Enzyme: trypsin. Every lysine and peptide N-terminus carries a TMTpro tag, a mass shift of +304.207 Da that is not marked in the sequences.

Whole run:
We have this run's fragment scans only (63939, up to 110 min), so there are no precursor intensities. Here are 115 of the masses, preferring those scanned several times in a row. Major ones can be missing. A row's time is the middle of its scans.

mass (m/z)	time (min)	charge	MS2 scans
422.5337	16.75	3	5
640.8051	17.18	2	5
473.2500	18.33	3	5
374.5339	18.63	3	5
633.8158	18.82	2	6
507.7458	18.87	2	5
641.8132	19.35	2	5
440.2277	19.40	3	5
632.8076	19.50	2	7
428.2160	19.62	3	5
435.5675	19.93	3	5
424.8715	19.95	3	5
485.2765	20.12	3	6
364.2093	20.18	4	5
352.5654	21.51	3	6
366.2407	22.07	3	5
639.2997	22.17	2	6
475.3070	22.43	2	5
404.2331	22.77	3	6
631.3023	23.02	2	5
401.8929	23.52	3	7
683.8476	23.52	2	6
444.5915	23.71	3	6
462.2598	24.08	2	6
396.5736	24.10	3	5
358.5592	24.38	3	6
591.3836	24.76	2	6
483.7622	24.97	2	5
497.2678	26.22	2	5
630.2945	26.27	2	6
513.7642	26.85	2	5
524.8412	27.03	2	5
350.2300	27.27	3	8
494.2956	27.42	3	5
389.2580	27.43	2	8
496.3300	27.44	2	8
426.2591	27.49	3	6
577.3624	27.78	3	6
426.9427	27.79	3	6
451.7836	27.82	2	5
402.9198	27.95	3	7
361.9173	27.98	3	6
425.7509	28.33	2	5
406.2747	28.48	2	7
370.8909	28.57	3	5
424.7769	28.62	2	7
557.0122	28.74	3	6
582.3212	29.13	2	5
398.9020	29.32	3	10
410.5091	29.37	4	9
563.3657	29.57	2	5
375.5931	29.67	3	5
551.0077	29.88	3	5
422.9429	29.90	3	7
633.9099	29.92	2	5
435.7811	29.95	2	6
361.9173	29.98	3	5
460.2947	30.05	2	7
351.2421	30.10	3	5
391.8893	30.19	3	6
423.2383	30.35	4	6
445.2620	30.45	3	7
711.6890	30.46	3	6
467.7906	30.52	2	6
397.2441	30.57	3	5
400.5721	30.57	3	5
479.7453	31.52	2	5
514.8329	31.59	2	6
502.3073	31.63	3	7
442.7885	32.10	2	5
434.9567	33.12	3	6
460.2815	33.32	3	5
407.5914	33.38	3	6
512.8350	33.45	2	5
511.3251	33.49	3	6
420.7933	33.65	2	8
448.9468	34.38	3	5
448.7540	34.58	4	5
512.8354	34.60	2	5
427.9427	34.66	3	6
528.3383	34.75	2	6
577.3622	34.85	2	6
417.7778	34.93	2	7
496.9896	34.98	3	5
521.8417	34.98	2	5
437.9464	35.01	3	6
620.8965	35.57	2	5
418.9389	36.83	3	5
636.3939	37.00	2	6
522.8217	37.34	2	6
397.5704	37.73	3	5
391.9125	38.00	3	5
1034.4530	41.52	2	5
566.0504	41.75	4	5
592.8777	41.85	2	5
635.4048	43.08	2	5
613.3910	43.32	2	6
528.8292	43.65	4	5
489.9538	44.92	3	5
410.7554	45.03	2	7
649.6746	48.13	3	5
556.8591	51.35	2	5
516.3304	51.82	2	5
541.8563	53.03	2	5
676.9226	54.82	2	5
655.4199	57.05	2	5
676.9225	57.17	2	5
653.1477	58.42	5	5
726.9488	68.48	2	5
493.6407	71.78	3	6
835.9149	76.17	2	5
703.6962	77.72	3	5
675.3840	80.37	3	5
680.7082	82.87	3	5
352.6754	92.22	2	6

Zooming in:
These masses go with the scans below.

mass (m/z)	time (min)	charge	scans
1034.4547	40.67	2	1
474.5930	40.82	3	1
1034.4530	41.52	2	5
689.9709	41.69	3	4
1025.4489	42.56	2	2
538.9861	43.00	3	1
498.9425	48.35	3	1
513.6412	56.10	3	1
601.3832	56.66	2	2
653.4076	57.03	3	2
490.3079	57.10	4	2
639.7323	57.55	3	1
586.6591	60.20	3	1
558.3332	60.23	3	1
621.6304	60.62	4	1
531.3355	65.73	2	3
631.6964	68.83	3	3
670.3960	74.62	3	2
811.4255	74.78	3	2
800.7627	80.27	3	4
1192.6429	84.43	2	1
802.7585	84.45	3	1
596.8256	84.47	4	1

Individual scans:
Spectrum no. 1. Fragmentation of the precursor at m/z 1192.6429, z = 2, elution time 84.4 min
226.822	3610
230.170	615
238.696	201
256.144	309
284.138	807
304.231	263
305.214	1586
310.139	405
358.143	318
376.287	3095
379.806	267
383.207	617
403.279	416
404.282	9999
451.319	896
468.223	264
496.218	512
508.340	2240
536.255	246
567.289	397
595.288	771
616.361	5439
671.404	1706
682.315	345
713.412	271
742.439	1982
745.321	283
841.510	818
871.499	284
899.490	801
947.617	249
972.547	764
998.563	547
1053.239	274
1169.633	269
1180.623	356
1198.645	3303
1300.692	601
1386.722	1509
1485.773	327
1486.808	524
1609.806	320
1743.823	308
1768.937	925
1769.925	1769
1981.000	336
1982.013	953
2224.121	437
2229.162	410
Annotated peaks:
ion	m/z
y1 +K	451.319
y2 +G	508.340
y3 +Y	671.404
y4 +A	742.439
y5 +V	841.510
y6 +M	972.547
y8 +PE	1198.645
y10 +ST	1386.722
y13 +PWV	1768.937
y15 +PD	1981.000
b1 +V	404.282
b3 +PD	616.361
b4 +P	713.412
b5 +W	899.490
b6 +V	998.563
y8-H2O	1180.623
a1	376.287
a5	871.499
internal-PW-CO	256.144
internal-PW	284.138
internal-PDP	310.139
internal-PEM	358.143
internal-PWV	383.207
internal-PDPW	496.218
internal-PDPWV	595.288
internal-PDPWVS	682.315
cleaved tag	305.214
What it could be: {"VPDPWVSTPEMVAYGK": "confident"}

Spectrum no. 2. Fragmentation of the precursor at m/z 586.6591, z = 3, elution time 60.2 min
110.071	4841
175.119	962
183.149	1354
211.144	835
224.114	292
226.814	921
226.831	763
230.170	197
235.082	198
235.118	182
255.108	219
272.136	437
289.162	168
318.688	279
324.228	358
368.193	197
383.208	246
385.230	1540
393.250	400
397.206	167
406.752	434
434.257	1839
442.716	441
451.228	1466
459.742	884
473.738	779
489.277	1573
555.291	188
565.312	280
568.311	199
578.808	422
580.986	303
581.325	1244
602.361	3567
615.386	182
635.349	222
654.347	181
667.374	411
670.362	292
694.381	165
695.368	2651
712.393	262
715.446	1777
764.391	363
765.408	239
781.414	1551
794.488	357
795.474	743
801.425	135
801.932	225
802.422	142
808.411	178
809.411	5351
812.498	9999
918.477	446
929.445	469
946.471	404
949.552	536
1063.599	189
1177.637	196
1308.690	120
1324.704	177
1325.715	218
Annotated peaks:
ion	m/z
y1 +R	175.119
y2 +N	289.162
y4 +SL	489.277
y5 +L	602.361
y6 +I	715.446
y7 +P	812.498
y7++	406.752
y8 +H	949.552
y9 +N	1063.599
y10 +N	1177.637
y11 +F	1324.704
b1 +E	434.257
b2 +F	581.325
b3 +N	695.368
b4 +N	809.411
b5 +H	946.471
b5++	473.738
b7++ +PI	578.808
b8++ +L	635.349
y2-NH3	272.136
y7-H2O	794.488
y7-NH3	795.474
y11-NH3++	654.347
b5-NH3	929.445
a3	667.374
a4	781.414
a5	918.477
p-NH3+++	580.986
internal-PI-CO	183.149
internal-PI	211.144
internal-HP	235.118
internal-PIL	324.228
immonium H	110.071
y11 13C	1325.715
What it could be: {"EFNNHPILSLNR": "confident"}

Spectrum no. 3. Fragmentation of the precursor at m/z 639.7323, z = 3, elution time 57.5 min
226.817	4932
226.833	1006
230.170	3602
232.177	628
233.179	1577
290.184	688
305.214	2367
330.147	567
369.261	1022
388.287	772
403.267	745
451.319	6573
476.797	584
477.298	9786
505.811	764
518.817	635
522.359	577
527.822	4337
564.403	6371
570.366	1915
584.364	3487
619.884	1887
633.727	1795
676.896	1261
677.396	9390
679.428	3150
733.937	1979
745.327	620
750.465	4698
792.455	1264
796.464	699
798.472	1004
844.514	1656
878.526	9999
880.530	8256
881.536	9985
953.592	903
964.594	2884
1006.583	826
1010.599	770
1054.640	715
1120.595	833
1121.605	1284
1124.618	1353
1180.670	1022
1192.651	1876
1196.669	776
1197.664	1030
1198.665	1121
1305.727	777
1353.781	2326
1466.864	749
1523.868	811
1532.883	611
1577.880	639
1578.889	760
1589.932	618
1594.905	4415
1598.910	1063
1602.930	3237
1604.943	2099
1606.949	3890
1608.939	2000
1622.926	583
Annotated peaks:
ion	m/z
y1 +K	451.319
y2 +I	564.403
y3 +D	679.428
y4 +A	750.465
y6 +TI	964.594
y8 +TD	1180.670
b1++ +K	369.261
b3 +TD	953.592
b3++	477.298
b4 +T	1054.640
b4++	527.822
b5++ +I	584.364
b6++ +A	619.884
b7 +D	1353.781
b7++	677.396
b8 +I	1466.864
b8++	733.937
b4-H2O++	518.817
p-H2O+++	633.727
cleaved tag	305.214
What it could be: {"KTDTIADIK": "fairly confident"}

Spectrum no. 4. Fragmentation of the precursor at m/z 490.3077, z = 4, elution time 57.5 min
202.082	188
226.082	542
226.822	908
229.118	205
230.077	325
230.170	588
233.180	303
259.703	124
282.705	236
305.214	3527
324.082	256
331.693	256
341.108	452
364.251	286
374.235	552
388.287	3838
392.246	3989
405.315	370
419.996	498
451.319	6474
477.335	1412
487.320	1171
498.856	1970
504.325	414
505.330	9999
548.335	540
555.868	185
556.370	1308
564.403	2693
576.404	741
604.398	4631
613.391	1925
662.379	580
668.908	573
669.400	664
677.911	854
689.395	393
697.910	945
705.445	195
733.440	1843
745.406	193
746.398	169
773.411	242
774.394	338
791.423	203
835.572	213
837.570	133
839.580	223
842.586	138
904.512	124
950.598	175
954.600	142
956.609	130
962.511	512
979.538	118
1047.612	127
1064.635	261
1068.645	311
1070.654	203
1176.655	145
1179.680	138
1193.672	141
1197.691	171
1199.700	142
Annotated peaks:
ion	m/z
y1 +K	451.319
y2 +L	564.403
y2++	282.705
y3++ +K	498.856
y4++ +D	556.370
y5++ +N	613.391
y6++ +E	677.911
b1 +S	392.246
b2 +L	505.330
b3 +V	604.398
b4 +E	733.440
b6 +ND	962.511
b7++ +K	697.910
y6-H2O++	668.908
y6-NH3++	669.400
b2-H2O	487.320
b7-NH3++	689.395
a1	364.251
a2	477.335
a3	576.404
a4	705.445
internal-ND-CO	202.082
internal-VE	229.118
internal-ND	230.077
internal-DK	548.335
internal-NDK	662.379
internal-ENDK	791.423
cleaved tag	305.214
What it could be: {"SLVENDKLK": "confident"}

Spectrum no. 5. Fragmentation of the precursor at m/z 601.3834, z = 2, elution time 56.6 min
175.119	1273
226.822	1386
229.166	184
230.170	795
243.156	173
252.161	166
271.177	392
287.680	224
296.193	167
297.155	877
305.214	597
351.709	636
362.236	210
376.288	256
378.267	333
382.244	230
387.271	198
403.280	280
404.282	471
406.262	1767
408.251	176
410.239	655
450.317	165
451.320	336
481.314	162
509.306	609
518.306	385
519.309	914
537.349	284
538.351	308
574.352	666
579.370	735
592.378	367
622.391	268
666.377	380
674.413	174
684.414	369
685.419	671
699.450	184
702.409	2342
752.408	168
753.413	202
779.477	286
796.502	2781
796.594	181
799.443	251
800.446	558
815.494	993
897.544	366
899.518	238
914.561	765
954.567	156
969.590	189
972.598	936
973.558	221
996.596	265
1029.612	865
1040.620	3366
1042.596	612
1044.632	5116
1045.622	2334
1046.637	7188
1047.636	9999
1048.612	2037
Annotated peaks:
ion	m/z
y1 +R	175.119
y3 +VI	387.271
y6 +AQI	699.450
y7 +P	796.502
b1 +T	406.262
b3 +PA	574.352
b4 +Q	702.409
b5 +I	815.494
b6 +V	914.561
y2-NH3	271.177
y7-NH3	779.477
a1	378.267
a4	674.413
p-H2O++	592.378
internal-PAQ	297.155
internal-PAQI	410.239
internal-PAQIV	509.306
internal-PAQIVI	622.391
cleaved tag	305.214
What it could be: {"TPAQIVIR": "confident"}

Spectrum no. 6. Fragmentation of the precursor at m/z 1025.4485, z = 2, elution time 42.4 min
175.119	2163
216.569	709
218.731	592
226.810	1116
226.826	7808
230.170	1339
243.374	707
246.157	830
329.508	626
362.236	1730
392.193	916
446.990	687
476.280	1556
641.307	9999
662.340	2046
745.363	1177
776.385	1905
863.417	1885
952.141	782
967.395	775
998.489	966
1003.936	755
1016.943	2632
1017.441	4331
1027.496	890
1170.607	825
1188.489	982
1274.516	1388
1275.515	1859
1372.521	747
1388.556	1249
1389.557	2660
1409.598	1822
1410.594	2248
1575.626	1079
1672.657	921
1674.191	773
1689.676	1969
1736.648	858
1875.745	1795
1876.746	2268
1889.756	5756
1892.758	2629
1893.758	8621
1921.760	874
Annotated peaks:
ion	m/z
y1 +R	175.119
y2 +A	246.157
y5 +MTY	641.307
y9	967.395
y12 +SYG	1274.516
y13 +N	1388.556
b1 +G	362.236
b2 +N	476.280
b4 +GE	662.340
b5 +N	776.385
b6 +S	863.417
b12	1409.598
y3-NH3	392.193
p-NH3++	1016.943
p-NH3++ 13C	1017.441
y12 13C	1275.515
b12 13C	1410.594
What it could be: {"GNGENSYGGN(-nh3)GDMTYAR": "leaning"}

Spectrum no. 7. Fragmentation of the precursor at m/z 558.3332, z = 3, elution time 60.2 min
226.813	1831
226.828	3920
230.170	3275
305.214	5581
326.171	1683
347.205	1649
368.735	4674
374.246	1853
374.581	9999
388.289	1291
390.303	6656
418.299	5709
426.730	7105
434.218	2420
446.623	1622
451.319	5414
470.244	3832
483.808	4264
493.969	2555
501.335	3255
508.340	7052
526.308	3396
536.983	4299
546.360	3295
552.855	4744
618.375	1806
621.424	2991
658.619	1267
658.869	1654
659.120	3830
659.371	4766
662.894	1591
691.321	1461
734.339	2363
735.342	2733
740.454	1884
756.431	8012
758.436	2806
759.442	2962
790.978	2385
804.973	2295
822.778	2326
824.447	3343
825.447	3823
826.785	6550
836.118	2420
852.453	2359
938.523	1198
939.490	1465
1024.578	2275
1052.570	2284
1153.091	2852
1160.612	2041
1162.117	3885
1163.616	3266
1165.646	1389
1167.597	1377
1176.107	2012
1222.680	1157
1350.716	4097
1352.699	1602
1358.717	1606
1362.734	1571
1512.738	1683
Annotated peaks:
ion	m/z
y1 +K	451.319
y2 +G	508.340
y3 +I	621.424
b4	852.453
b4++	426.730
b5 +S	939.490
b5++	470.244
b6 +I	1052.570
b7 +I	1165.646
b8 +G	1222.680
a6	1024.578
cleaved tag	305.214
What it could be: {"RFEDSIIGK": "confident"}

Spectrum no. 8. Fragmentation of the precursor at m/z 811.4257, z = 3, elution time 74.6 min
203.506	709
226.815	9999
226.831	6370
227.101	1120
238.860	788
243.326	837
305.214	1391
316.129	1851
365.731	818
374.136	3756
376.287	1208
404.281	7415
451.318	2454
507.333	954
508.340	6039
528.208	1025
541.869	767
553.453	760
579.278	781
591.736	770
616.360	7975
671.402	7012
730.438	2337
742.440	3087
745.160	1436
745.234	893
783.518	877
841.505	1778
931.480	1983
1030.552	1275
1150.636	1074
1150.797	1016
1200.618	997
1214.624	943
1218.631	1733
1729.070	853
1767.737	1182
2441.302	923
Compared with scan 1, the neutral mass is about 47.98 Da heavier. The peaks in common include that scan's b1, b3, y1, y2, y3, y4 and y5.
Annotated peaks:
ion	m/z
y1 +K	451.318
y2 +G	508.340
y3 +Y	671.402
y4 +A	742.440
y5 +V	841.505
y8 +PEM(ox)	1214.624
b1 +V	404.281
b3 +PD	616.360
b5 +PW(diox)	931.480
b6 +V	1030.552
b8 +ST	1218.631
y8-CH4SO	1150.636
b8-H2O	1200.618
a1	376.287
internal-PE	227.101
internal-PW(diox)	316.129
internal-PEM(ox)	374.136
internal-PDPW(diox)	528.208
cleaved tag	305.214
What it could be: {"VPDPW(diox)VSTPEM(ox)VAYGK": "fairly confident"}

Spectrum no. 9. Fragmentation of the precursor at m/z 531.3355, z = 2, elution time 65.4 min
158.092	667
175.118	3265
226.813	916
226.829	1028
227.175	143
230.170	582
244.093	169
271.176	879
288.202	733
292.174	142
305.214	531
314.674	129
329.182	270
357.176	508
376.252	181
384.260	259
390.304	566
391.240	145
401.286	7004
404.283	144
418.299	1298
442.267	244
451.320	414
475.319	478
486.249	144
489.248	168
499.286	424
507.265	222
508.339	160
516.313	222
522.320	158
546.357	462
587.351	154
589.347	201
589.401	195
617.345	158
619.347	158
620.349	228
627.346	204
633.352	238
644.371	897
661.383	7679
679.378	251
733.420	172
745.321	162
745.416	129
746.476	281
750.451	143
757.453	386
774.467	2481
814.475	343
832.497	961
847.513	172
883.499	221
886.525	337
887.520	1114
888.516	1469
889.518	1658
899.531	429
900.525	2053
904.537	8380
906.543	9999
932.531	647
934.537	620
Annotated peaks:
ion	m/z
y1 +R	175.118
y2 +L	288.202
y3 +I	401.286
y4 +D	516.313
y5 +A	587.351
y6 +G	644.371
b1 +L	418.299
b2 +G	475.319
b3 +A	546.357
b4 +D	661.383
b5 +I	774.467
y1-NH3	158.092
y2-NH3	271.176
y3-NH3	384.260
y4-NH3	499.286
y6-NH3	627.346
a1	390.304
a5	746.476
internal-IL	227.175
internal-GAD	244.093
internal-GADI	357.176
cleaved tag	305.214
What it could be: {"LGADILR": "fairly confident", "LGADLLR": "doubtful"}
Leucine and isoleucine cannot be told apart here.

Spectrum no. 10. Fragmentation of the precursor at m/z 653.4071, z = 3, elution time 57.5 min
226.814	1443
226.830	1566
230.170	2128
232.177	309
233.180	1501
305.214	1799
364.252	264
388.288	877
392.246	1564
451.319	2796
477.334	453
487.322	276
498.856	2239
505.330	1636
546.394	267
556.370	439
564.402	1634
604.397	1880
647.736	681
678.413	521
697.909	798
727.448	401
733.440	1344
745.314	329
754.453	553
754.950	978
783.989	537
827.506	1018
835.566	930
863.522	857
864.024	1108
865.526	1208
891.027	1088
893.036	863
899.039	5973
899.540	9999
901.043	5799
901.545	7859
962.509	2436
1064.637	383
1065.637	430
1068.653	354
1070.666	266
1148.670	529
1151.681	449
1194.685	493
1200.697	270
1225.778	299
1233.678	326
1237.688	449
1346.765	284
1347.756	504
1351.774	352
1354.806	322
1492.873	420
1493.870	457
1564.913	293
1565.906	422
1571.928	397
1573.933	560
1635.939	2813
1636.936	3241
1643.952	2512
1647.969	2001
Same neutral mass as scan 4, in a different charge state and at about the same time. Recurring here: scan 4's b3, b4, b6, b7++, y1, y2, y3++ and y4++.
Annotated peaks:
ion	m/z
y1 +K	451.319
y2 +L	564.402
y3++ +K	498.856
y4++ +D	556.370
y5 +N	1225.778
y6 +E	1354.806
y7++ +V	727.448
y8++ +L	783.989
b1 +S	392.246
b2 +L	505.330
b3 +V	604.397
b4 +E	733.440
b6 +ND	962.509
b7++ +K	697.909
b8++ +L	754.453
y2-H2O	546.394
b2-H2O	487.322
a1	364.252
a2	477.334
p-NH3+++	647.736
cleaved tag	305.214
b8++ 13C	754.950
What it could be: {"SLVENDKLK": "confident"}

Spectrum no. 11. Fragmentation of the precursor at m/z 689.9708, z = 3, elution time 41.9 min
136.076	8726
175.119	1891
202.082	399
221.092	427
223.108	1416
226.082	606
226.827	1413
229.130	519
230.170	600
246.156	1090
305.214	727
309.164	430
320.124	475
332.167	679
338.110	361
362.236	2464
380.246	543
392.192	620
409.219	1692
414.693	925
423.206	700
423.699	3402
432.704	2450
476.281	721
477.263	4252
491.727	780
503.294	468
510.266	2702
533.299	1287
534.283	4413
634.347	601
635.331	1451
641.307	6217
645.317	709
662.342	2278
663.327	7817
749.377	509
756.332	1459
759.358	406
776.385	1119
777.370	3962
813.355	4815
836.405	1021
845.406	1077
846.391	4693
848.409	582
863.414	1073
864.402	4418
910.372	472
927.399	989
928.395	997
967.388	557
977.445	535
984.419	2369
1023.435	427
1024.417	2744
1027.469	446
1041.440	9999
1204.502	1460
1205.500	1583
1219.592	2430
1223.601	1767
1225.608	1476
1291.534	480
Annotated peaks:
ion	m/z
y1 +R	175.119
y2 +A	246.156
y3 +Y	409.219
y4 +T	510.266
y5 +M	641.307
y6 +D	756.332
y7 +G	813.355
y8 +N	927.399
y9 +G	984.419
y10 +G	1041.440
y11 +Y	1204.502
y12 +S	1291.534
b1 +G	362.236
b2 +N(deam)	477.263
b3 +G	534.283
b4 +E	663.327
b5 +N	777.370
b6 +S	864.402
b7 +Y	1027.469
y2-NH3	229.130
y3-NH3	392.192
y8-NH3	910.372
y9-NH3	967.388
y10-H2O	1023.435
y10-NH3	1024.417
b4-H2O	645.317
b5-H2O	759.358
b6-H2O	846.391
a4	635.331
a5	749.377
a6	836.405
internal-NS	202.082
internal-YG	221.092
immonium Y	136.076
cleaved tag	305.214
y8 13C	928.395
y11 13C	1205.500
What it could be: {"GN(deam)GENSYGGNGDMTYAR": "confident"}

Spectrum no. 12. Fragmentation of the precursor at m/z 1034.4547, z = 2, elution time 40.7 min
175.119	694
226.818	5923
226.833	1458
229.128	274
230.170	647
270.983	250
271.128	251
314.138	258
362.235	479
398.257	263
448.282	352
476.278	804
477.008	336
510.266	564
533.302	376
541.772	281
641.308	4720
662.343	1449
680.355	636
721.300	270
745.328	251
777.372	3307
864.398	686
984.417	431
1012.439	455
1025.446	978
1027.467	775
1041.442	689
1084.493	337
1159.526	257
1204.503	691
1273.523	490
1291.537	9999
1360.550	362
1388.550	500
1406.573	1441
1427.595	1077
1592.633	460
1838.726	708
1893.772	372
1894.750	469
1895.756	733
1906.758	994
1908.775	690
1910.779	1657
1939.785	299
The same neutral mass as scan 11, at another charge. A modification may sit on another residue here, which would move the fragments between the two sites. Shared peaks include that scan's b7, y1, y4, y5, y9, y10, y11 and y12.
Annotated peaks:
ion	m/z
y1 +R	175.119
y4 +TYA	510.266
y5 +M	641.308
y9	984.417
y10 +G	1041.442
y11 +Y	1204.503
y12 +S	1291.537
y13 +N(deam)	1406.573
y15 +GE	1592.633
b1 +G	362.235
b2 +N	476.278
b3 +G	533.302
b4 +E	662.343
b5 +N(deam)	777.372
b6 +S	864.398
b7 +Y	1027.467
b8 +G	1084.493
b12	1427.595
b16	1893.772
y2-NH3	229.128
y12-H2O	1273.523
y13-H2O	1388.550
a2	448.282
p-H2O++	1025.446
What it could be: {"GNGEN(deam)SYGGNGDMTYAR": "confident"}

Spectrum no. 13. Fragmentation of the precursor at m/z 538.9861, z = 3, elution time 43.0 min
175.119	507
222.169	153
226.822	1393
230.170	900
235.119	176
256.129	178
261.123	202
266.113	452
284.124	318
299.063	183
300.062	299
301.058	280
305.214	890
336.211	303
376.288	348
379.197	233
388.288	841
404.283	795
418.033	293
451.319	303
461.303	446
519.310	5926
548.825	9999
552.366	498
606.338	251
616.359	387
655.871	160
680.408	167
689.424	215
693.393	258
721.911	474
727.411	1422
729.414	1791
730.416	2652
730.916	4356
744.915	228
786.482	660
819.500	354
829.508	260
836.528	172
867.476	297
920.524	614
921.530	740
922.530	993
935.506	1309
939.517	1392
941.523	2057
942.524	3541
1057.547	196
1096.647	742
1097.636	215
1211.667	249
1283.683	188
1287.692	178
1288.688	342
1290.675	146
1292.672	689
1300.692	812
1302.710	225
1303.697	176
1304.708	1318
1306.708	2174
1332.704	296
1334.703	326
Annotated peaks:
ion	m/z
y1 +R	175.119
y4 +TQK	836.528
y6 +PY	1096.647
y6++	548.825
y7 +D	1211.667
y7++	606.338
b1 +V	404.283
b2 +D	519.310
b3 +P	616.359
y4-NH3	819.500
a1	376.288
internal-PYTQK	922.530
cleaved tag	305.214
What it could be: {"VDPYTQKR": "confident"}

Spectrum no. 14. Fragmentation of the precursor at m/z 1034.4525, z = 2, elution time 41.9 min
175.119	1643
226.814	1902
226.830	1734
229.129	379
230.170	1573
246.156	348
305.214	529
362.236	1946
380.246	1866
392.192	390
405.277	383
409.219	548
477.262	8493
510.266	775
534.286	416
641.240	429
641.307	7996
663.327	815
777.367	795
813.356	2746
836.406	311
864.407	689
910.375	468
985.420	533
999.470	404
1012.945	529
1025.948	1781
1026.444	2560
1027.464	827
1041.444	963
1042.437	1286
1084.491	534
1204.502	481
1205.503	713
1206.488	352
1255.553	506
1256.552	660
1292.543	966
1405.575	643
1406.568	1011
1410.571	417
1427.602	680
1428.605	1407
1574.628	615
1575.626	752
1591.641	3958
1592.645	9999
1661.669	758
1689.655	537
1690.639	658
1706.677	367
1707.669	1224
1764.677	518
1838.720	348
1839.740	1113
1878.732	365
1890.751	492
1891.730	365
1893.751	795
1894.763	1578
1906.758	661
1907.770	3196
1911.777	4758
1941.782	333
Same neutral mass as scan 11, in a different charge state and at about the same time. The peaks in common include that scan's y1, y2, y3, y4, y5, y7, y10 and y11.
Annotated peaks:
ion	m/z
y1 +R	175.119
y2 +A	246.156
y3 +Y	409.219
y4 +T	510.266
y5 +M	641.307
y7 +GD	813.356
y10 +GGN	1041.444
y11 +Y	1204.502
y13 +NS	1405.575
y15 +GE	1591.641
y16 +N(deam)	1706.677
b1 +G	362.236
b2 +N(deam)	477.262
b3 +G	534.286
b4 +E	663.327
b5 +N	777.367
b6 +S	864.407
b7 +Y	1027.464
b8 +G	1084.491
b10 +GN	1255.553
b12 +GD	1427.602
y2-NH3	229.129
y3-NH3	392.192
y8-NH3	910.375
y15-NH3	1574.628
y16-NH3	1689.655
b12-NH3	1410.571
a6	836.406
a7	999.470
p-NH3++	1025.948
cleaved tag	305.214
p-NH3++ 13C	1026.444
y11 13C	1205.503
b10 13C	1256.552
y13 13C	1406.568
y15-NH3 13C	1575.626
What it could be: {"GN(deam)GENSYGGNGDMTYAR": "confident"}

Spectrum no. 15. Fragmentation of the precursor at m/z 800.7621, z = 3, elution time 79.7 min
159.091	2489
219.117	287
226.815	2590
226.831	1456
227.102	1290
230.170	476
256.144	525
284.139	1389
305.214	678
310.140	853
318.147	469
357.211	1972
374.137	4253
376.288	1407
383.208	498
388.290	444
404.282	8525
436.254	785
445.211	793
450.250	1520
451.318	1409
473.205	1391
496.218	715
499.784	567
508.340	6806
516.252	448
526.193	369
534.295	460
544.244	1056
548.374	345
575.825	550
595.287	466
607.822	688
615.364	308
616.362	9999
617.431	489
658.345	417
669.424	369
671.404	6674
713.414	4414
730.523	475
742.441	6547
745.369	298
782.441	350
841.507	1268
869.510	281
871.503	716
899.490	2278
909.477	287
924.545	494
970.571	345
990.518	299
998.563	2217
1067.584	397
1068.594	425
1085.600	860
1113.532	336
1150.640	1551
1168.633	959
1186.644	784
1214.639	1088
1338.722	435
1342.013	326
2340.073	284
Compared with scan 1, the neutral mass is about 15.99 Da heavier. Recurring here: that scan's b4, b5, b6, y1, y2, y3, y4 and y5. Shifted by that mass: that scan's y8 to 1214.639.
Annotated peaks:
ion	m/z
y1 +K	451.318
y2 +G	508.340
y3 +Y	671.404
y4 +A	742.441
y5 +V	841.507
y8 +PEM(ox)	1214.639
y8++	607.822
y9++ +T	658.345
b1 +V	404.282
b3 +PD	616.362
b4 +P	713.414
b5 +W	899.490
b6 +V	998.563
b7 +S	1085.600
b8 +T	1186.644
y6-CH4SO	924.545
y8-CH4SO	1150.640
y8-CH4SO++	575.825
y10-CH4SO	1338.722
b7-H2O	1067.584
b8-H2O	1168.633
a1	376.288
a5	871.503
a6	970.571
internal-PE	227.102
internal-PW-CO	256.144
internal-PW	284.139
internal-PDP	310.140
internal-M(ox)VA	318.147
internal-PEM(ox)	374.137
internal-PWV	383.208
internal-PEM(ox)V	473.205
internal-PDPW	496.218
internal-PEM(ox)VA	544.244
internal-PDPWV	595.287
immonium W	159.091
cleaved tag	305.214
b7-H2O 13C	1068.594
What it could be: {"VPDPWVSTPEM(ox)VAYGK": "confident"}

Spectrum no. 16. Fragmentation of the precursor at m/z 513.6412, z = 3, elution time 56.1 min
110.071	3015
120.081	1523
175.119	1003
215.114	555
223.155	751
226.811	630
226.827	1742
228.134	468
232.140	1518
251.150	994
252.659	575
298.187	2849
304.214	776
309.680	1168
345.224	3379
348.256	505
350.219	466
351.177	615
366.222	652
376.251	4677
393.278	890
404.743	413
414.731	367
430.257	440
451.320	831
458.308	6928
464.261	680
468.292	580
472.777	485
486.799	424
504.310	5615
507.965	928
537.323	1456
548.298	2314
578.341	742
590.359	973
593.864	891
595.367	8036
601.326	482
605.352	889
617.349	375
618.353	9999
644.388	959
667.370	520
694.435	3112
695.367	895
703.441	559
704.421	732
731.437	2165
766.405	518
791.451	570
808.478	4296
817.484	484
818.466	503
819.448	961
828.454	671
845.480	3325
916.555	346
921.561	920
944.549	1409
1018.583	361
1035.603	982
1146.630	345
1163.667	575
Annotated peaks:
ion	m/z
y1 +R	175.119
y2 +G	232.140
y3 +I	345.224
y4 +L	458.308
y5 +H	595.367
y5++	298.187
y6 +V	694.435
y7 +N	808.478
y7++	404.743
y8 +L	921.561
y9 +N	1035.603
y10 +Q	1163.667
b1 +A	376.251
b2 +Q	504.310
b3 +N	618.353
b4 +L	731.437
b5 +N	845.480
b6 +V	944.549
y2-NH3	215.114
y5-NH3	578.341
y7-NH3	791.451
y9-NH3	1018.583
y10-NH3	1146.630
b3-NH3	601.326
b5-NH3	828.454
a1	348.256
a3	590.359
a4	703.441
a5	817.484
a6	916.555
p-NH3+++	507.965
internal-HL-CO	223.155
internal-NL	228.134
internal-HL	251.150
internal-VHL	350.219
internal-NVH	351.177
internal-LNVH	464.261
immonium H	110.071
What it could be: {"AQNLNVHLIGR": "confident"}

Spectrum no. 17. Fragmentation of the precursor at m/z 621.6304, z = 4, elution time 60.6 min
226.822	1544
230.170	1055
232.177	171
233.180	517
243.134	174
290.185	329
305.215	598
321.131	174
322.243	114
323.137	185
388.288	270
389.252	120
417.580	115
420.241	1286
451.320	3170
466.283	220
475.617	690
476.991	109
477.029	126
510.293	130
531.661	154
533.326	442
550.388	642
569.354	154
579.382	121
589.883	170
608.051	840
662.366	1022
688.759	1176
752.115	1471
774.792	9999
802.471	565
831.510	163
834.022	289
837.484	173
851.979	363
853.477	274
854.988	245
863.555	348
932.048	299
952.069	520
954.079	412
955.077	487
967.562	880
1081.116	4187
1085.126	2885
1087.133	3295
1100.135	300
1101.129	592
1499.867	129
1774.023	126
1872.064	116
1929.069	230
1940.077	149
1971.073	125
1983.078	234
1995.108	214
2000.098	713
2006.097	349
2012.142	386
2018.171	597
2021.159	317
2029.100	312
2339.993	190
Annotated peaks:
ion	m/z
y1 +K	451.320
y2 +V	550.388
y5 +LEA	863.555
y11+++	608.051
y13+++ +LE	688.759
b1 +D	420.241
b2 +L	533.326
b3 +E	662.366
b7+++	475.617
b11++	932.048
b12++ +A	967.562
b9-NH3++	802.471
internal-PVLEA	510.293
cleaved tag	305.215
What it could be: {"DLESSKRPVLEAVK": "fairly confident"}

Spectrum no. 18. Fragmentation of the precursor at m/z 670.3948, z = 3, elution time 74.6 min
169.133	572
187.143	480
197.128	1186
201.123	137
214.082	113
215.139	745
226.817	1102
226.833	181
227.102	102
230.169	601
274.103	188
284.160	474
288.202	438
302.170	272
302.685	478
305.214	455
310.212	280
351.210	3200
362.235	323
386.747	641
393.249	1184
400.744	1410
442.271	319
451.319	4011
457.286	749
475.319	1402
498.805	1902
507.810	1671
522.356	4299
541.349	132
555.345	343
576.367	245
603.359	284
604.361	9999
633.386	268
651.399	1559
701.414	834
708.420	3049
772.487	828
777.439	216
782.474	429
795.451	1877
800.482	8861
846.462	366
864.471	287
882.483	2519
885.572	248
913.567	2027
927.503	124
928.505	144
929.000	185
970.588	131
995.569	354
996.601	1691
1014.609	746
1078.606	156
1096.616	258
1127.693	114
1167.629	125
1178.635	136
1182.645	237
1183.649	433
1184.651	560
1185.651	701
Annotated peaks:
ion	m/z
y1 +K	451.319
y2 +A	522.356
y3 +E	651.399
y4 +G	708.420
y5 +S	795.451
y6 +S	882.483
y7 +L	995.569
y8 +T	1096.616
b1 +G	362.235
b2 +I	475.319
b3 +E	604.361
b4 +P	701.414
b5 +V	800.482
b6 +I	913.567
b7 +T	1014.609
b8 +L	1127.693
y3-H2O	633.386
y5-H2O	777.439
y6-H2O	864.471
y8-H2O	1078.606
b5-H2O	782.474
b7-H2O	996.601
a3	576.367
a5	772.487
a6	885.572
internal-PV-CO	169.133
internal-IT-CO	187.143
internal-PV	197.128
internal-LS	201.123
internal-IT	215.139
internal-EP	227.102
internal-SGE	274.103
internal-TLS-H2O	284.160
internal-TLS	302.170
internal-PVI	310.212
cleaved tag	305.214
What it could be: {"GIEPVITLSSGEAK": "confident"}

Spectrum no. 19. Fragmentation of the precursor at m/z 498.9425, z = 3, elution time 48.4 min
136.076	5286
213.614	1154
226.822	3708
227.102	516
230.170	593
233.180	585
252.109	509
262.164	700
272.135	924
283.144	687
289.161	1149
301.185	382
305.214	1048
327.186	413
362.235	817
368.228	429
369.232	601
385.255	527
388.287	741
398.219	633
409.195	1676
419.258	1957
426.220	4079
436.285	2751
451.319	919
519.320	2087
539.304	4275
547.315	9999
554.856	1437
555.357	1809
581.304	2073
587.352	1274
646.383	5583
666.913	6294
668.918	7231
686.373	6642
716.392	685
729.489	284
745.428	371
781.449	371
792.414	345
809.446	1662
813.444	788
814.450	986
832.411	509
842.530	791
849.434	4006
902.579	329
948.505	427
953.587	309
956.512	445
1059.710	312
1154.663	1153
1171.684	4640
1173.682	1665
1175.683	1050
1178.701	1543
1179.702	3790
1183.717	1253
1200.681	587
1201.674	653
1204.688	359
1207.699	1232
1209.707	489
Annotated peaks:
ion	m/z
y2 +NR	289.161
y3 +H	426.220
y3++	213.614
y4 +I	539.304
y5 +F	686.373
y6 +Y	849.434
y7 +V	948.505
b1 +G	362.235
b2 +G	419.258
b3 +Q	547.315
b4 +V	646.383
b5 +Y	809.446
b6 +F	956.512
y2-NH3	272.135
y3-NH3	409.195
y6-NH3	832.411
b5-NH3	792.414
a3	519.320
a5	781.449
internal-HN	252.109
internal-FIH	398.219
immonium Y	136.076
cleaved tag	305.214
What it could be: {"GGQVYFIHNR": "confident"}

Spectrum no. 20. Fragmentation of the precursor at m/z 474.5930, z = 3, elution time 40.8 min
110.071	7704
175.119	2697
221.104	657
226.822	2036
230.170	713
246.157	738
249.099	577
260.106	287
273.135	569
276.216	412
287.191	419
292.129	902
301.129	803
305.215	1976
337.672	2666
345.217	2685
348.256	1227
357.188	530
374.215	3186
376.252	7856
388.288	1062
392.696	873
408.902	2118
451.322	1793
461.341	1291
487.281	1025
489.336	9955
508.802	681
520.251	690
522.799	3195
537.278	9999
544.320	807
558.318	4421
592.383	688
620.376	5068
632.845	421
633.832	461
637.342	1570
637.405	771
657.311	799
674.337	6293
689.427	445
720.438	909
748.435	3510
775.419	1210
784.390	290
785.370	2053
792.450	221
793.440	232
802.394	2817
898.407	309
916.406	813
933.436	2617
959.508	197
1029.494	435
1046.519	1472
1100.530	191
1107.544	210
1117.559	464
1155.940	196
Annotated peaks:
ion	m/z
y1 +R	175.119
y2 +A	246.157
y3 +Q	374.215
y4 +Y	537.278
y5 +H	674.337
y5++	337.672
y6 +Q	802.394
y7 +M	933.436
y8 +I	1046.519
b1 +A	376.252
b2 +I	489.336
b3 +M	620.376
b4 +Q	748.435
y3-NH3	357.188
y4-NH3	520.251
y5-NH3	657.311
y6-NH3	785.370
y7-NH3	916.406
y8-NH3	1029.494
a1	348.256
a2	461.341
a3	592.383
a4	720.438
internal-MQ	260.106
internal-HY-CO	273.135
internal-YQ	292.129
internal-HY	301.129
immonium H	110.071
cleaved tag	305.215
What it could be: {"AIMQHYQAR": "confident"}

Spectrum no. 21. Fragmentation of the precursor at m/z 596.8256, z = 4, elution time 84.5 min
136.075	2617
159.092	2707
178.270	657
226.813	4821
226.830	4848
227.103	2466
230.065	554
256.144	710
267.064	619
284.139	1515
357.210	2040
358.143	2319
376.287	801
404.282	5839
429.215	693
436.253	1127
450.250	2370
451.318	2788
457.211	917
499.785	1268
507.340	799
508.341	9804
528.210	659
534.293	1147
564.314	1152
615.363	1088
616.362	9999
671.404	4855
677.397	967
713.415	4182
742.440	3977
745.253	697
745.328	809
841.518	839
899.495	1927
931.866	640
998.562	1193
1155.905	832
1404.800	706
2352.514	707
Same neutral mass as scan 1, at another charge and at about the same time. Recurring here: that scan's b3, b4, b5, b6, y1, y2, y3 and y4.
Annotated peaks:
ion	m/z
y1 +K	451.318
y2 +G	508.341
y3 +Y	671.404
y4 +A	742.440
b1 +V	404.282
b3 +PD	616.362
b4 +P	713.415
b5 +W	899.495
b6 +V	998.562
a1	376.287
internal-PE	227.103
internal-PW-CO	256.144
internal-PW	284.139
internal-PEM	358.143
internal-PEMV	457.211
immonium Y	136.075
immonium W	159.092
What it could be: {"VPDPWVSTPEMVAYGK": "confident"}

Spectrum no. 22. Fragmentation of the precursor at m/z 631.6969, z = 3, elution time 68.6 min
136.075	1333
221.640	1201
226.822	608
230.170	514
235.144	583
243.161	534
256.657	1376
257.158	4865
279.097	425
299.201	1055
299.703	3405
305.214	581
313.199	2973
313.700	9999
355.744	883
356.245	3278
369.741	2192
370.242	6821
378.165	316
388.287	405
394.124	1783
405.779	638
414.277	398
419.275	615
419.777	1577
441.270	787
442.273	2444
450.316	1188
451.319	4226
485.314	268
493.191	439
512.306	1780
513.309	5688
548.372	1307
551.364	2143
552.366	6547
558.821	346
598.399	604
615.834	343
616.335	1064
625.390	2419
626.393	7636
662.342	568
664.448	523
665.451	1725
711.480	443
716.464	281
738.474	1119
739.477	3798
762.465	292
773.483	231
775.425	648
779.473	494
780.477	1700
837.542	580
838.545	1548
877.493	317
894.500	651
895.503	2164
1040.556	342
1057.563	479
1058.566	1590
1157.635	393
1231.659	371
Annotated peaks:
ion	m/z
y1 +K	451.319
y2 +P	548.372
y4 +PA	716.464
y5 +G	773.483
b4	662.342
b5 +L	775.425
cleaved tag	305.214
What it could be: {"ANN(deam)GLMTLGPAPK": "tentative", "AN(deam)NGLMTLGPAPK": "doubtful"}
The doubt is over which residue is modified.

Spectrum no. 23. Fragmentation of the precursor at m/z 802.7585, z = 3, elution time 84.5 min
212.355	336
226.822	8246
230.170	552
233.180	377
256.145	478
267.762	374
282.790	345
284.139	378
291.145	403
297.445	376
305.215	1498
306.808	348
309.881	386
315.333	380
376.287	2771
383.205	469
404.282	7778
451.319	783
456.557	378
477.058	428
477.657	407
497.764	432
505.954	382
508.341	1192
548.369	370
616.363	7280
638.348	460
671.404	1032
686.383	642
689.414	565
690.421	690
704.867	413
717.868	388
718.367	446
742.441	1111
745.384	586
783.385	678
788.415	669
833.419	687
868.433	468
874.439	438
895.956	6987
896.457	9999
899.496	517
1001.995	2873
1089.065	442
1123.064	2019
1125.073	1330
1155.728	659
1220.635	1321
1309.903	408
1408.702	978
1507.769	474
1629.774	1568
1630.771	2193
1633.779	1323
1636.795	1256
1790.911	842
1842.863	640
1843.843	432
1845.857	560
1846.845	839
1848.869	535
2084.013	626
Relative to scan 21, the neutral mass is about 21.98 Da heavier. Recurring here: that scan's b1, b3, b5, y1, y2, y3 and y4.
Annotated peaks:
ion	m/z
y1 +K	451.319
y2 +G	508.341
y3 +Y	671.404
y4 +A	742.441
y8	1220.635
y10 +ST	1408.702
y11 +V	1507.769
y13 +PW	1790.911
y13++	895.956
y15++ +PD	1001.995
b1 +V	404.282
b3 +PD	616.363
b5 +PW	899.496
y11-H2O++	745.384
a1	376.287
internal-PW-CO	256.145
internal-PW	284.139
internal-PWV	383.205
cleaved tag	305.215
y13++ 13C	896.457
What it could be: {"VPDPWVSTPEMVAYGK with a sodium ion in place of a proton (+21.982 Da); the site is not settled": "fairly confident"}

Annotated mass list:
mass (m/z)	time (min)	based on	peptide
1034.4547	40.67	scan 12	GNGEN(deam)SYGGNGDMTYAR
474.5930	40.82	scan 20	AIMQHYQAR
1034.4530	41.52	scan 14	GN(deam)GENSYGGNGDMTYAR
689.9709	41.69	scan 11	GN(deam)GENSYGGNGDMTYAR
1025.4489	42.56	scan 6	GNGENSYGGN(-nh3)GDMTYAR (uncertain)
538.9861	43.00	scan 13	VDPYTQKR
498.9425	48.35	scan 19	GGQVYFIHNR
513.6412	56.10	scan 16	AQNLNVHLIGR
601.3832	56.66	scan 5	TPAQIVIR
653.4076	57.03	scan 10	SLVENDKLK
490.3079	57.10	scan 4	SLVENDKLK
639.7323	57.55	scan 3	KTDTIADIK
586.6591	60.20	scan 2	EFNNHPILSLNR
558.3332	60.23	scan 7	RFEDSIIGK
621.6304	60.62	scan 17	DLESSKRPVLEAVK
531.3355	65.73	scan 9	LGADILR
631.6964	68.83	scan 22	ANN(deam)GLMTLGPAPK (only a guess)
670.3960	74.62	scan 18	GIEPVITLSSGEAK
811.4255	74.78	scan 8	VPDPW(diox)VSTPEM(ox)VAYGK
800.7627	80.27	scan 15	VPDPWVSTPEM(ox)VAYGK
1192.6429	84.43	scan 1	VPDPWVSTPEMVAYGK
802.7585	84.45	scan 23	VPDPWVSTPEMVAYGK, carrying a sodium ion in place of a proton (+21.982 Da) at an undetermined site
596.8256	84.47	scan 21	VPDPWVSTPEMVAYGK